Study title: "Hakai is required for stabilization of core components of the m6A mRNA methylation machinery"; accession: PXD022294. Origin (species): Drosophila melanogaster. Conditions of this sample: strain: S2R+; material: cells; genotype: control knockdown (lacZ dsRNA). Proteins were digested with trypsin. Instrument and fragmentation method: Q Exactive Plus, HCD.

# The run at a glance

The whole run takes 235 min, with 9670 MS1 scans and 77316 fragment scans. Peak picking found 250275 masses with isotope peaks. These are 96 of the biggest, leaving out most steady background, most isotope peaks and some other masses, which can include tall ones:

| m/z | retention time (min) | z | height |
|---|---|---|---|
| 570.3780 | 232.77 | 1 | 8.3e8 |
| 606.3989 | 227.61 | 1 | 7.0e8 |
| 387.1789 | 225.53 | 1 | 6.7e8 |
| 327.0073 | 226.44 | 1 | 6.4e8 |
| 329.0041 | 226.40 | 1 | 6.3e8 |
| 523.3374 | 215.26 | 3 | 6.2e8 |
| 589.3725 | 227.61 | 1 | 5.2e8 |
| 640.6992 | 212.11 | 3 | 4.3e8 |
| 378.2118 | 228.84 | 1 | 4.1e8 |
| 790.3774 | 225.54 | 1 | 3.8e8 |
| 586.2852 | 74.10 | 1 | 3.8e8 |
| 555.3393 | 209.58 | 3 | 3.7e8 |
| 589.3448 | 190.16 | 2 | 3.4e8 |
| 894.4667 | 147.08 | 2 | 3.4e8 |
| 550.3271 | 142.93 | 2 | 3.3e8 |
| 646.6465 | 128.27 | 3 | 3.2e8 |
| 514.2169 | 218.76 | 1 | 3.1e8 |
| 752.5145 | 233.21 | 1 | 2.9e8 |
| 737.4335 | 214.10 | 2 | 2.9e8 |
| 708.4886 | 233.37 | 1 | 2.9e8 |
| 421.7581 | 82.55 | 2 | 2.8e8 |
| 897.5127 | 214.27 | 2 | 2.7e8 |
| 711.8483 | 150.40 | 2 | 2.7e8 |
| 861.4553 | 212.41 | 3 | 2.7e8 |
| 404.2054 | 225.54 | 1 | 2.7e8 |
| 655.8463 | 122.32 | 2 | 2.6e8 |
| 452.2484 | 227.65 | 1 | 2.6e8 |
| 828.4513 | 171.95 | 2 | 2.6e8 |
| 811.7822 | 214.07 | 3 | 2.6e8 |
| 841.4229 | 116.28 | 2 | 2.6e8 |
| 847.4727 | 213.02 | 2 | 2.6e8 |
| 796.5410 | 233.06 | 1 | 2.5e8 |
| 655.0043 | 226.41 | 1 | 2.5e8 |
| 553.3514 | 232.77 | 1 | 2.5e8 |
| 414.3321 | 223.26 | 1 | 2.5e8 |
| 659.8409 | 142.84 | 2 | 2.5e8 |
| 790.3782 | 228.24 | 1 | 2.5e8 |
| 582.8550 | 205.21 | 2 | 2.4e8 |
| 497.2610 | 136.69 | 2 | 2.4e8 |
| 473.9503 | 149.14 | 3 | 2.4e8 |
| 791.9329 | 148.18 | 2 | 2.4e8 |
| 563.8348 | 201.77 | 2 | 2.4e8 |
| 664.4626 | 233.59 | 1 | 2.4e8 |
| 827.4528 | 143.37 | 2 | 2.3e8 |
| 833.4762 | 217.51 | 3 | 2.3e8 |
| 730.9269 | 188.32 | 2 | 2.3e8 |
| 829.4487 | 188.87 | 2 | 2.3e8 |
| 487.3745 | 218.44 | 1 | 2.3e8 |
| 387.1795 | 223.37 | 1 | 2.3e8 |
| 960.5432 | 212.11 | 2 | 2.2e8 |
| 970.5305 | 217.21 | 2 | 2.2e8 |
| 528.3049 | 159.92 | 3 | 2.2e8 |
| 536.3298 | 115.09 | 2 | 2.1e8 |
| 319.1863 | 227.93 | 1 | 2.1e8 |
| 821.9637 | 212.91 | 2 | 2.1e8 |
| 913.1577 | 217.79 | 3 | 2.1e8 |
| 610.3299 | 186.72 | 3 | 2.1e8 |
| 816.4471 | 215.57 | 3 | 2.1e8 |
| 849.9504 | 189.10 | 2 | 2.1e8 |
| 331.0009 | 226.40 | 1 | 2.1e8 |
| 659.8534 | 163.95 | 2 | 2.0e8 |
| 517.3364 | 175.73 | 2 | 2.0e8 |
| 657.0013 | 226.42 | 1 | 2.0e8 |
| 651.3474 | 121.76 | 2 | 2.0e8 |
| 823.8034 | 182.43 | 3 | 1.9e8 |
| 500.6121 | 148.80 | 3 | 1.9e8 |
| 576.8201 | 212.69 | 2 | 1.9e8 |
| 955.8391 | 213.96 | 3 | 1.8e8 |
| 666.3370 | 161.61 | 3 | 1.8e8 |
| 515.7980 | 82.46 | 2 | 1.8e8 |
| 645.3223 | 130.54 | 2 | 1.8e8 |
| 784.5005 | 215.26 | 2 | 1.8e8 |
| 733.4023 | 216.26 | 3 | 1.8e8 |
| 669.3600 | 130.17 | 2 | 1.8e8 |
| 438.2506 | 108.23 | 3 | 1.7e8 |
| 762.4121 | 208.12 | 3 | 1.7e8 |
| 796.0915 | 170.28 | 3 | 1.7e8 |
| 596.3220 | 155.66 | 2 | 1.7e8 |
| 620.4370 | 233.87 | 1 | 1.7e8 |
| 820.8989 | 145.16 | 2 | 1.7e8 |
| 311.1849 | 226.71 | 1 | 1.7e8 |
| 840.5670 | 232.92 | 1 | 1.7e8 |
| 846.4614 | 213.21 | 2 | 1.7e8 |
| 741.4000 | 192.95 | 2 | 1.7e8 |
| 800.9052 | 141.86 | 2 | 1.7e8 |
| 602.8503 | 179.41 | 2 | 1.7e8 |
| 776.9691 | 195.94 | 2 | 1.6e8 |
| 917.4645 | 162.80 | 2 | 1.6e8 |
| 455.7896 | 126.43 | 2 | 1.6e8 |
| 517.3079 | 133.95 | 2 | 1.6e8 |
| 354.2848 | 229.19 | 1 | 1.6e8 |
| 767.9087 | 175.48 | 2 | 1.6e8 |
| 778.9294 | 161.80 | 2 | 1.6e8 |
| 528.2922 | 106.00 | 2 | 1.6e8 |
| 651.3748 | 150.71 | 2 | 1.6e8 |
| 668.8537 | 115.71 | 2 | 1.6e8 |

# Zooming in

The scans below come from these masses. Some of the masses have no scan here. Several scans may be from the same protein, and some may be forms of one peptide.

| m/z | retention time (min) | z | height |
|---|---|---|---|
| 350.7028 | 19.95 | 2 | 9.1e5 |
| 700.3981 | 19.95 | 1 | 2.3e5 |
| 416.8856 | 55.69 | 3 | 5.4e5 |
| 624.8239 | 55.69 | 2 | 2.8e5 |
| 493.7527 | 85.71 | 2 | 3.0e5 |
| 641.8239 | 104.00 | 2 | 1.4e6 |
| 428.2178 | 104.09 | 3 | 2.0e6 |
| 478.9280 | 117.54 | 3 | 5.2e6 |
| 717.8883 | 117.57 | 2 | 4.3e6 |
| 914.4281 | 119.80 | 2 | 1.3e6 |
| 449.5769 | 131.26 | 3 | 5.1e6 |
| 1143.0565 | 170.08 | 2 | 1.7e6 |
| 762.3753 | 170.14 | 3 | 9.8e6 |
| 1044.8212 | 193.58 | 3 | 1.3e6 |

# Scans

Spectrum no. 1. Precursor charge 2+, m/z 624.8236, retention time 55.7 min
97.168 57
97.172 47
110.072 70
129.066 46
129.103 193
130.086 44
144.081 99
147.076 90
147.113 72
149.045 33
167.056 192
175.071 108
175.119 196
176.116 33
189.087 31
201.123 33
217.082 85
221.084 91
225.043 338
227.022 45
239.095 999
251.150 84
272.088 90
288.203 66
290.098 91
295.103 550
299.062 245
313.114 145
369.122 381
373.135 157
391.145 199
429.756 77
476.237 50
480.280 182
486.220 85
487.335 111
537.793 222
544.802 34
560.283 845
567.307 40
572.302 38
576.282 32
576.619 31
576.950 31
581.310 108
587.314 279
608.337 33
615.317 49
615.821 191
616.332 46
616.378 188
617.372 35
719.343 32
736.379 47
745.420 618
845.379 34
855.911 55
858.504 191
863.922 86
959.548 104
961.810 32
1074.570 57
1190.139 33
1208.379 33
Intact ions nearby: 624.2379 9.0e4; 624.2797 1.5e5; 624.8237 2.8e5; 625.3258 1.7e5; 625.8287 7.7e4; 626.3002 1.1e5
Proposed sequence: SSDTIEEAKIR
Confidence: 99%
Source protein: Puromycin-sensitive aminopeptidase (Psa, Q8IRH1)
Fragment annotation: 745.420 y6, 537.793 y9²⁺, 391.145 b4, 175.119 y1, 615.821 parent-H2O²⁺, 858.504 y7, 616.378 y5, 480.280 y8²⁺, 373.135 b4-H2O, 487.335 y4, 175.071 b2, 581.310 y10²⁺, 959.548 y8, 290.098 b3, 147.076 a2, 272.088 b3-H2O, 486.220 b5-H2O, 429.756 y7²⁺, 288.203 y2, 1074.570 y9, 572.302 y10-H2O²⁺

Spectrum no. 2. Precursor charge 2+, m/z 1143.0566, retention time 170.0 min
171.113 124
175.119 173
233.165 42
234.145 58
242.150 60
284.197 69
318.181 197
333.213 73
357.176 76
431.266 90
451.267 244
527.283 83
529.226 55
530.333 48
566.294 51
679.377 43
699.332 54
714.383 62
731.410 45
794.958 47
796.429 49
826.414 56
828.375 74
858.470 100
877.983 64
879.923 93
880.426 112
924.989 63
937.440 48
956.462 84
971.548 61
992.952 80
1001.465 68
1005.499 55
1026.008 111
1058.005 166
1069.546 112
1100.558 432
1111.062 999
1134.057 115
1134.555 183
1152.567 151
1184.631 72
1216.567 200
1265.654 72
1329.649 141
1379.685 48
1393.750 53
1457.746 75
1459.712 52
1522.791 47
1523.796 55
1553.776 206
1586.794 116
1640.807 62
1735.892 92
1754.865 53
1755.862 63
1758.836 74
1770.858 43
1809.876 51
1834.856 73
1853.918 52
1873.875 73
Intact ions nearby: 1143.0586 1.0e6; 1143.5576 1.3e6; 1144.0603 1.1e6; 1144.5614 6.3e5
Proposed sequence: AVLQDGDEKIFNEM[+15.9949]LDLYR
Confidence: 99%
Source protein: Puromycin-sensitive aminopeptidase (Psa, Q8IRH1)
Fragment annotation: 1111.062 parent-CH4SO²⁺, 451.267 y3, 1216.567 y9, 1134.555 parent-NH3²⁺, 175.119 y1, 1058.005 y17²⁺, 1152.567 y9-CH4SO, 1329.649 y10, 171.113 b2, 1586.794 y12, 1134.057 parent-H2O²⁺, 880.426 y14²⁺+i, 1069.546 b10, 1026.008 y17-CH4SO²⁺, 879.923 y14²⁺, 956.462 b9, 527.283 b5, 992.952 y16-NH3²⁺, 357.176 internal LQD, 1457.746 y11, 828.375 b8, 1758.836 y14, 1834.856 b16, 1873.875 y15, 1265.654 y10-CH4SO, 284.197 b3, 1001.465 y16²⁺, 242.150 internal LQ, 826.414 y6, 1005.499 y8-CH4SO, 1523.796 y12-CH4SO+i, 699.332 b7, 1393.750 y11-CH4SO, 1459.712 b13, 1809.876 y15-CH4SO, 566.294 y4, 937.440 y15²⁺, 1522.791 y12-CH4SO, 679.377 y5, 1770.858 b16-CH4SO

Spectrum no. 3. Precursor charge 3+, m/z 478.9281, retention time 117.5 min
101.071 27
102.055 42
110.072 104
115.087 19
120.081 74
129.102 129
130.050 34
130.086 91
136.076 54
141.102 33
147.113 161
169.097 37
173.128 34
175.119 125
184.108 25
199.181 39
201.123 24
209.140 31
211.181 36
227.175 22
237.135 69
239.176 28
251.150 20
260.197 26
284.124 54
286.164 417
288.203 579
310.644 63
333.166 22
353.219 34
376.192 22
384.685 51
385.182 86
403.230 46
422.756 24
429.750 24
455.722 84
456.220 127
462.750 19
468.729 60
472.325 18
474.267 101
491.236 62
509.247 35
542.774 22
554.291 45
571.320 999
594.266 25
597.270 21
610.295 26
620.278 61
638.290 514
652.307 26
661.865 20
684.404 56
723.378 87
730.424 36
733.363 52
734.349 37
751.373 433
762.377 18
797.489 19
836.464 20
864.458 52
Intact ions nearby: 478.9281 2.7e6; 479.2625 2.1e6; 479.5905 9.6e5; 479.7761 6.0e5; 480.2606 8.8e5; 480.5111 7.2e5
Proposed sequence: HVNGTELLPADLR
Confidence: 99%
Source protein: Puromycin-sensitive aminopeptidase (Psa, Q8IRH1)
Fragment annotation: 571.320 y5, 288.203 y2, 638.290 b6, 751.373 b7, 286.164 y5²⁺, 175.119 y1, 110.072 imm H, 474.267 y4, 723.378 a7, 237.135 b2, 310.644 b6-H2O²⁺, 491.236 b5-H2O, 620.278 b6-H2O, 684.404 y6, 284.124 internal PAD, 733.363 b7-H2O, 864.458 b8, 403.230 y3, 554.291 y5-NH3, 102.055 imm E, 199.181 internal LL-CO, 734.349 b7-NH3, 169.097 internal PA, 509.247 b5, 141.102 internal PA-CO, 209.140 a2, 610.295 a6, 227.175 internal LL, 333.166 b3-H2O, 376.192 b7²⁺, 836.464 a8, 797.489 y7

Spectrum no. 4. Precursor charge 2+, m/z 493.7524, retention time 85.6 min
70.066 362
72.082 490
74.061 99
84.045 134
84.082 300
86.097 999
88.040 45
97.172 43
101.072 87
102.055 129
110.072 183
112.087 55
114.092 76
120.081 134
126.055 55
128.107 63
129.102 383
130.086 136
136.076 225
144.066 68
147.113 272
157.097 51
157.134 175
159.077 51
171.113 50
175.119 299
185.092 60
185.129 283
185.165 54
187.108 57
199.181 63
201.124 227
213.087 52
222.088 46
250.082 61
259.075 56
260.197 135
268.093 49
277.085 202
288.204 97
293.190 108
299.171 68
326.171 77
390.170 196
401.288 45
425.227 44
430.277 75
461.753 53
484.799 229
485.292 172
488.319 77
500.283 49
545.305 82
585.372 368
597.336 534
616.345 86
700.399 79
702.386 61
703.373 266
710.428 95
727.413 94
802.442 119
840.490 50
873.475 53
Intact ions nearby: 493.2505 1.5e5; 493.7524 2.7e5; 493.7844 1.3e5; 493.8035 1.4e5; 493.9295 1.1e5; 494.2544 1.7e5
Proposed sequence: M[+15.9949]ELPPLDR
Confidence: 98%
Source protein: Puromycin-sensitive aminopeptidase (Psa, Q8IRH1)
Fragment annotation: 86.097 imm L/I, 597.336 y5, 70.066 imm P, 175.119 y1, 277.085 b2, 390.170 b3, 84.045 imm E-H2O, 102.055 imm E, 326.171 b3-CH4SO, 299.171 y5²⁺, 259.075 b2-H2O, 112.087 imm R-NH3, 461.753 parent-CH4SO²⁺, 213.087 b2-CH4SO, 500.283 y4, 88.040 imm D

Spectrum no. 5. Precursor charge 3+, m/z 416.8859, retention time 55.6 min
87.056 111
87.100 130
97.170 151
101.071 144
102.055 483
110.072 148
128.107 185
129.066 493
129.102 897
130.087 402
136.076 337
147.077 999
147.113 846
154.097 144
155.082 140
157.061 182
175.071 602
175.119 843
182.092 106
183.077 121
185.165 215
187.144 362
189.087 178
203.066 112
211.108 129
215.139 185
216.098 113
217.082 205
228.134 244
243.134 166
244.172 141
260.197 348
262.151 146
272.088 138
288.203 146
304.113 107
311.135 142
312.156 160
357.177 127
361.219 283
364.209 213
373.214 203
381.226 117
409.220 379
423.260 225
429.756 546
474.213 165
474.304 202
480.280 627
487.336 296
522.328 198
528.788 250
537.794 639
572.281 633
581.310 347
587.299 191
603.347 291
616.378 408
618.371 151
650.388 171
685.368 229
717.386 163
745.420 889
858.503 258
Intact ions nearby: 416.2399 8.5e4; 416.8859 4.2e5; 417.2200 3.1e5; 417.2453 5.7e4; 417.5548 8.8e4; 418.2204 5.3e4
The same neutral mass as scan 1, at another charge and at about the same time. The peaks in common include that scan's y4, y5, y6, y7, y7²⁺, y8²⁺, y9²⁺ and y10²⁺.
Proposed sequence: SSDTIEEAKIR
Confidence: 99%
Source protein: Puromycin-sensitive aminopeptidase (Psa, Q8IRH1)
Fragment annotation: 147.077 a2, 745.420 y6, 175.119 y1, 537.794 y9²⁺, 480.280 y8²⁺, 175.071 b2, 429.756 y7²⁺, 102.055 imm E, 616.378 y5, 187.144 internal TI-CO, 581.310 y10²⁺, 487.336 y4, 858.503 y7, 528.788 y9-H2O²⁺, 364.209 y6-H2O²⁺, 217.082 internal DT, 373.214 y6²⁺, 215.139 internal TI, 157.061 b2-H2O, 189.087 internal DT-CO, 243.134 internal IE, 288.203 y2, 244.172 y4²⁺, 272.088 b3-H2O, 203.066 internal SD, 304.113 internal SDT
Apparently also in the isolation window: LNELVSR/2 at m/z 415.74, with 228.134 b2, 262.151 y2, 357.177 b3, 361.219 y3, 474.304 y4, 603.347 y5, 717.386 y6

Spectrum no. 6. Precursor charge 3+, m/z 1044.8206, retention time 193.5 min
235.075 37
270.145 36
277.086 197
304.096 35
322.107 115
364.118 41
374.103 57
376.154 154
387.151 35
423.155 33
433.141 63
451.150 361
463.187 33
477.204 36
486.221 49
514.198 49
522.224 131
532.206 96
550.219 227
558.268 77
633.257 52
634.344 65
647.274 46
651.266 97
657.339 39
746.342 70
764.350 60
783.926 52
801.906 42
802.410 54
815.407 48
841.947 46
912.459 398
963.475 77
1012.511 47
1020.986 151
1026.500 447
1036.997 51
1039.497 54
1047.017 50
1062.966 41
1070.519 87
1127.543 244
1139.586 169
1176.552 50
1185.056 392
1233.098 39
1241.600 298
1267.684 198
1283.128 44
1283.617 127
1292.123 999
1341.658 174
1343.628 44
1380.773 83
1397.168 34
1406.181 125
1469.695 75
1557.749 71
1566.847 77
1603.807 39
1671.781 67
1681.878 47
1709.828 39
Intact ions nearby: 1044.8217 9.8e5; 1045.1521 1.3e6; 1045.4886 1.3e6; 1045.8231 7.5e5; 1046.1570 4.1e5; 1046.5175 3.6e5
Proposed sequence: SSM[+15.9949]EVTLDNVDEDDWIKINPGTVGYYR
Confidence: 99%
Source protein: Puromycin-sensitive aminopeptidase (Psa, Q8IRH1)
Fragment annotation: 1292.123 y22²⁺, 1026.500 y9, 912.459 y8, 1185.056 y20²⁺, 451.150 b4, 1241.600 y21²⁺, 1127.543 y19²⁺, 550.219 b5, 1267.684 y11, 277.086 internal M[+15.9949]E, 1341.658 y23²⁺, 1139.586 y10, 376.154 internal M[+15.9949]EV, 1020.986 y17²⁺, 522.224 a5, 1283.617 y22-NH3²⁺, 1406.181 y24²⁺, 322.107 b3, 651.266 b6, 532.206 b5-H2O, 1070.519 y18²⁺, 1380.773 y12, 558.268 y4, 1566.847 y13, 963.475 y16²⁺, 746.342 b7-H2O, 634.344 y11²⁺, 433.141 b4-H2O, 764.350 b7, 633.257 b6-H2O, 783.926 y13²⁺, 1176.552 y20-NH3²⁺, 486.221 b5-CH4SO, 815.407 y7, 1681.878 y14, 1283.128 y22-H2O²⁺, 364.118 internal SM[+15.9949]E, 657.339 y5, 235.075 internal SM[+15.9949], 477.204 internal M[+15.9949]EVT, 387.151 b4-CH4SO, 304.096 b3-H2O, 1397.168 y24-H2O²⁺, 463.187 internal SM[+15.9949]EV, 423.155 a4

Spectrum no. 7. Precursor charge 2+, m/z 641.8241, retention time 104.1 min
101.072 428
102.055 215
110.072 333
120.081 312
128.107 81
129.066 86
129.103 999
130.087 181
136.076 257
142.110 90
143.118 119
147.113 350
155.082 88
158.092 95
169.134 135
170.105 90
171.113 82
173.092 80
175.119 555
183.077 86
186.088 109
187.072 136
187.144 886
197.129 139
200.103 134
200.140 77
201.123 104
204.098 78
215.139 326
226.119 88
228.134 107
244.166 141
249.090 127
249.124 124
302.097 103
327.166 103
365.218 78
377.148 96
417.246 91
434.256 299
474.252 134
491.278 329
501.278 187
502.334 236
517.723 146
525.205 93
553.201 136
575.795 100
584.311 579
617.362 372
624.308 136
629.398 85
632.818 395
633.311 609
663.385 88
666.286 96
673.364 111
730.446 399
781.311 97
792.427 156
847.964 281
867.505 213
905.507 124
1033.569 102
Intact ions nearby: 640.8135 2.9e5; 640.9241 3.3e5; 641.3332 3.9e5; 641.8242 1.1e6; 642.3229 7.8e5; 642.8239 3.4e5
Proposed sequence: DGENHLDTLLR
Confidence: 99%
Source protein: Puromycin-sensitive aminopeptidase (Psa, Q8IRH1)
Fragment annotation: 633.311 parent-NH3²⁺, 584.311 y10²⁺, 175.119 y1, 730.446 y6, 632.818 parent-H2O²⁺, 617.362 y5, 110.072 imm H, 491.278 y8²⁺, 434.256 y7²⁺, 502.334 y4, 102.055 imm E, 867.505 y7, 553.201 b5, 302.097 b3, 575.795 y10-NH3²⁺, 781.311 b7, 666.286 b6, 158.092 y1-NH3, 525.205 a5

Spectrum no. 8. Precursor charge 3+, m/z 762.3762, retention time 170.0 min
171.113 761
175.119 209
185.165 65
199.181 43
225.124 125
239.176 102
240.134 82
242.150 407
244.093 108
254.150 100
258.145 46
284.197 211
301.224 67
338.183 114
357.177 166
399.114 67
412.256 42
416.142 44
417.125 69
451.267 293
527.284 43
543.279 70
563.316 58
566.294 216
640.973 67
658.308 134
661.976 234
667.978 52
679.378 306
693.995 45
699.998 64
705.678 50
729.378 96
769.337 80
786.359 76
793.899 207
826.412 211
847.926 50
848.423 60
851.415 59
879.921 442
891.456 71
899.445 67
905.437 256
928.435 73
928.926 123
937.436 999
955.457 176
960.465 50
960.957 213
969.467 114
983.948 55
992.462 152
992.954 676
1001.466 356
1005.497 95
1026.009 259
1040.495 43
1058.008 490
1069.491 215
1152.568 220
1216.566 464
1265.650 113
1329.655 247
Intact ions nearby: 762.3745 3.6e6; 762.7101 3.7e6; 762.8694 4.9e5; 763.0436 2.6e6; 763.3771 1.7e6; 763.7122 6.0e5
Same neutral mass as scan 2, at another charge and at about the same time. The peaks in common include that scan's y5, y6, y9, y10, y14²⁺, y15²⁺, y16²⁺ and y17²⁺.
Proposed sequence: AVLQDGDEKIFNEM[+15.9949]LDLYR
Confidence: 99%
Source protein: Puromycin-sensitive aminopeptidase (Psa, Q8IRH1)
Fragment annotation: 937.436 y15²⁺, 171.113 b2, 992.954 y16-NH3²⁺, 1058.008 y17²⁺, 1216.566 y9, 879.921 y14²⁺, 242.150 internal LQ, 1001.466 y16²⁺, 679.378 y5, 451.267 y3, 1026.009 y17-CH4SO²⁺, 905.437 y15-CH4SO²⁺, 1329.655 y10, 1152.568 y9-CH4SO, 566.294 y4, 1069.491 y8, 284.197 b3, 826.412 y6, 175.119 y1, 793.899 y12²⁺, 955.457 y7, 357.177 internal LQD, 992.462 y16-H2O²⁺, 928.926 y15-NH3²⁺, 969.467 y16-CH4SO²⁺, 338.183 y2, 1265.650 y10-CH4SO, 244.093 internal QD, 729.378 y11²⁺, 1005.497 y8-CH4SO, 240.134 internal EK-H2O, 928.435 y15-H2O²⁺, 891.456 y7-CH4SO, 417.125 internal DGDE, 848.423 y14-CH4SO²⁺+i, 851.415 y13²⁺, 667.978 y16³⁺, 847.926 y14-CH4SO²⁺, 705.678 y17³⁺, 258.145 internal EK, 416.142 internal QDGD, 527.284 b5, 412.256 b4

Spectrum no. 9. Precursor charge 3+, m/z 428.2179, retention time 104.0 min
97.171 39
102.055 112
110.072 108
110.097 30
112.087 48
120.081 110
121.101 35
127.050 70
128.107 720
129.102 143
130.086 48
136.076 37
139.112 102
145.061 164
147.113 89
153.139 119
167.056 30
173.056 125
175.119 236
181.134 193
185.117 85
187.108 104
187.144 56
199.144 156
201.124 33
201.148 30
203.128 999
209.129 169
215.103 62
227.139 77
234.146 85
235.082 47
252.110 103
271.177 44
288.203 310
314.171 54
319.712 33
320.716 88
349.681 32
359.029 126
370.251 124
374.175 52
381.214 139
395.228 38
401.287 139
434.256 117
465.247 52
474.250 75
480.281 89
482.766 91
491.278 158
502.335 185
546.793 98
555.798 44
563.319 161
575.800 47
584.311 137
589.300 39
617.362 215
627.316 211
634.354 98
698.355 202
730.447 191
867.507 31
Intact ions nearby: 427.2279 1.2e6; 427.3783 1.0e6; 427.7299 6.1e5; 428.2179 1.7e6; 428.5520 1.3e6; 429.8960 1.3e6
The same neutral mass as scan 7, in a different charge state and at about the same time. Recurring here: scan 7's y1, y4, y5, y6, y7, y7²⁺, y8²⁺ and y10²⁺.
Proposed sequence: DGENHLDTLLR
Confidence: 99%
Source protein: Puromycin-sensitive aminopeptidase (Psa, Q8IRH1)
Fragment annotation: 288.203 y2, 175.119 y1, 617.362 y5, 730.447 y6, 502.335 y4, 145.061 a2, 491.278 y8²⁺, 401.287 y3, 584.311 y10²⁺, 173.056 b2, 434.256 y7²⁺, 102.055 imm E, 110.072 imm H, 546.793 y9-H2O²⁺, 482.766 y8-NH3²⁺, 112.087 imm R-NH3, 575.800 y10-NH3²⁺, 555.798 y9²⁺, 271.177 y2-NH3, 867.507 y7, 201.148 y3²⁺

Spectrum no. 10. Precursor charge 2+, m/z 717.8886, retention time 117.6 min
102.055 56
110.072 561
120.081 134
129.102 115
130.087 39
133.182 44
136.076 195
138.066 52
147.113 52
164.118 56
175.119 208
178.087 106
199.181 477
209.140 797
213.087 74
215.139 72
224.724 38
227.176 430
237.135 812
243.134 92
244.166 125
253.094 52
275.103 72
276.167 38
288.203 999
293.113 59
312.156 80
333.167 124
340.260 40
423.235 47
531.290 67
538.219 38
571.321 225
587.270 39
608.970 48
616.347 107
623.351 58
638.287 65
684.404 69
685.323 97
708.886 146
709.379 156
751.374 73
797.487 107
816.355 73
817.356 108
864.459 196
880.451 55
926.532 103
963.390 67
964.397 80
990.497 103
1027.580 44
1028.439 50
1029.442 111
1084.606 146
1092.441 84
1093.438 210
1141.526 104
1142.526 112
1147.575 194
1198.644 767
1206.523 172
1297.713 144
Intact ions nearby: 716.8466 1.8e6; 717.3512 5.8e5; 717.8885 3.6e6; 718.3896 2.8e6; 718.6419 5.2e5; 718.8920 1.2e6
Same neutral mass as scan 3, in a different charge state and at about the same time. Recurring here: scan 3's b6, b7, b8, y1, y2, y5, y6 and y7.
Proposed sequence: HVNGTELLPADLR
Confidence: 99%
Source protein: Puromycin-sensitive aminopeptidase (Psa, Q8IRH1)
Fragment annotation: 288.203 y2, 237.135 b2, 209.140 a2, 1198.644 y11, 110.072 imm H, 571.321 y5, 175.119 y1, 864.459 b8, 1147.575 b11, 709.379 parent-NH3²⁺, 708.886 parent-H2O²⁺, 1084.606 y10, 1297.713 y12, 333.167 b3-H2O, 797.487 y7, 926.532 y8, 243.134 internal EL, 751.374 b7, 215.139 internal EL-CO, 684.404 y6, 638.287 b6, 102.055 imm E, 1027.580 y9
Apparently also in the isolation window: LLIEM[+15.9949]TENC[+125.0477]PK/2 at m/z 716.35, with 147.113 y1, 227.176 b2, 244.166 y2, 340.260 b3, 816.355 y6, 963.390 y7, 1092.441 y8

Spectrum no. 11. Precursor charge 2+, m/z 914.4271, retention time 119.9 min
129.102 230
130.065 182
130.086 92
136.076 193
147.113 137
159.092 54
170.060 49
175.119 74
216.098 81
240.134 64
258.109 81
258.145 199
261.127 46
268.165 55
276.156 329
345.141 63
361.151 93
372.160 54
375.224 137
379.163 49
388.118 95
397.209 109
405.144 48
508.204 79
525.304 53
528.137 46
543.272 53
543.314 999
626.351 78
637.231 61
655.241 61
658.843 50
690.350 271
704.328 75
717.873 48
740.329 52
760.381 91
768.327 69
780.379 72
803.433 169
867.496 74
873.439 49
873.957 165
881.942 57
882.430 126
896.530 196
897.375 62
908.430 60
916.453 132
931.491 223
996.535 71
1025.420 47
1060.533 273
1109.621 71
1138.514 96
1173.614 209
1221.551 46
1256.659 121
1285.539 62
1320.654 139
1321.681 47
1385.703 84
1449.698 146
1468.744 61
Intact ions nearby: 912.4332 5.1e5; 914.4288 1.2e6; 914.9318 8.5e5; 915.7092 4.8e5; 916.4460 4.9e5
Proposed sequence: YSQEM[+15.9949]LEQLM[+15.9949]PAVEK
Confidence: 99%
Source protein: Puromycin-sensitive aminopeptidase (Psa, Q8IRH1)
Fragment annotation: 543.314 y5, 276.156 y2, 1060.533 y9, 690.350 y6, 129.102 y1-H2O, 931.491 y8, 1173.614 y10, 258.145 y2-H2O, 136.076 imm Y, 803.433 y7, 1449.698 y12, 1320.654 y11, 147.113 y1, 375.224 y3, 882.430 parent-CH4SO²⁺, 1256.659 y11-CH4SO, 397.209 internal PAVE, 1138.514 b9, 361.151 b3-H2O, 130.086 y1-NH3, 1385.703 y12-CH4SO, 216.098 internal SQ, 258.109 internal QE, 508.204 b4, 626.351 y6-CH4SO, 704.328 b6-CH4SO, 867.496 y8-CH4SO, 780.379 y13-H2O²⁺, 1109.621 y10-CH4SO, 996.535 y9-CH4SO, 768.327 b6, 345.141 internal SQE, 897.375 b7, 1285.539 b10, 655.241 b5, 637.231 b5-H2O, 268.165 internal PAV, 525.304 y5-H2O, 740.329 a6, 379.163 b3, 405.144 internal QEM[+15.9949], 1025.420 b8, 261.127 internal M[+15.9949]L, 1221.551 b10-CH4SO

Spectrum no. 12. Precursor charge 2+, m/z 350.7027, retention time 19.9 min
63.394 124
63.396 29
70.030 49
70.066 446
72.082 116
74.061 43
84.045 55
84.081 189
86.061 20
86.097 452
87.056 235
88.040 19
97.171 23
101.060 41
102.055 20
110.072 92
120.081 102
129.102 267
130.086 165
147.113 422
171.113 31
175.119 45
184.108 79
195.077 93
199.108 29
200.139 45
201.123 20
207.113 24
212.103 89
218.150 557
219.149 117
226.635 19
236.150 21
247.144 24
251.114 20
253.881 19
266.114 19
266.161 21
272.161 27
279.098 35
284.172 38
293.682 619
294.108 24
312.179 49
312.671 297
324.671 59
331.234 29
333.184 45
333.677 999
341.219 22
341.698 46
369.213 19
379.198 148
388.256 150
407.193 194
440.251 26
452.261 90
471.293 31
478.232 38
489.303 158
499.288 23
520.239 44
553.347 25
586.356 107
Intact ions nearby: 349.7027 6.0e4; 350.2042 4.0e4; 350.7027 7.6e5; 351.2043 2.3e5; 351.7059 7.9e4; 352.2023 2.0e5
Proposed sequence: NPTGIAK
Confidence: 99%
Source protein: Puromycin-sensitive aminopeptidase (Psa, Q8IRH1)
Fragment annotation: 293.682 y6²⁺, 218.150 y2, 86.097 imm L/I, 70.066 imm P, 147.113 y1, 129.102 y1-H2O, 87.056 a1, 84.081 imm K-NH3, 130.086 y1-NH3, 489.303 y5, 388.256 y4, 586.356 y6, 195.077 b2-NH3, 212.103 b2, 184.108 a2, 341.698 parent-H2O²⁺, 200.139 y2-H2O, 74.061 imm T, 471.293 y5-H2O, 171.113 internal GI, 331.234 y3, 199.108 internal PT, 272.161 internal TGI, 440.251 internal PTGIA, 236.150 y5-H2O²⁺, 201.123 y2-NH3, 369.213 internal PTGI

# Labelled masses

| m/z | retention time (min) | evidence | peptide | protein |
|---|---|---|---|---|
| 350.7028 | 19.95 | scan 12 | NPTGIAK | Psa |
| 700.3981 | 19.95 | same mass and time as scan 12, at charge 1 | NPTGIAK | Psa |
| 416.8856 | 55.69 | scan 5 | SSDTIEEAKIR | Psa |
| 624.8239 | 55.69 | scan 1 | SSDTIEEAKIR | Psa |
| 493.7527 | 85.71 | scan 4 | M[+15.9949]ELPPLDR | Psa |
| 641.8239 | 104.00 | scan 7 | DGENHLDTLLR | Psa |
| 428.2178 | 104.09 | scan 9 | DGENHLDTLLR | Psa |
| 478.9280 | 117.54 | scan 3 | HVNGTELLPADLR | Psa |
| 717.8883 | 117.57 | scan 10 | HVNGTELLPADLR | Psa |
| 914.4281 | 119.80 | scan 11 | YSQEM[+15.9949]LEQLM[+15.9949]PAVEK | Psa |
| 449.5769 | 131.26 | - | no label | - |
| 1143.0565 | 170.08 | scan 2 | AVLQDGDEKIFNEM[+15.9949]LDLYR | Psa |
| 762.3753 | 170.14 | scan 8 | AVLQDGDEKIFNEM[+15.9949]LDLYR | Psa |
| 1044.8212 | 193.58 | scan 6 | SSM[+15.9949]EVTLDNVDEDDWIKINPGTVGYYR | Psa |

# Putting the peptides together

- Scans 1, 2, 3, 4, 5, 6, 7, 8, 9, 10, 11 and 12: 8 peptides of Puromycin-sensitive aminopeptidase (Psa, Q8IRH1). These scans cover residues 714-720, 727-753, 756-778, 859-869, 881-891, 895-907 and 913-931 of its 1075 residues.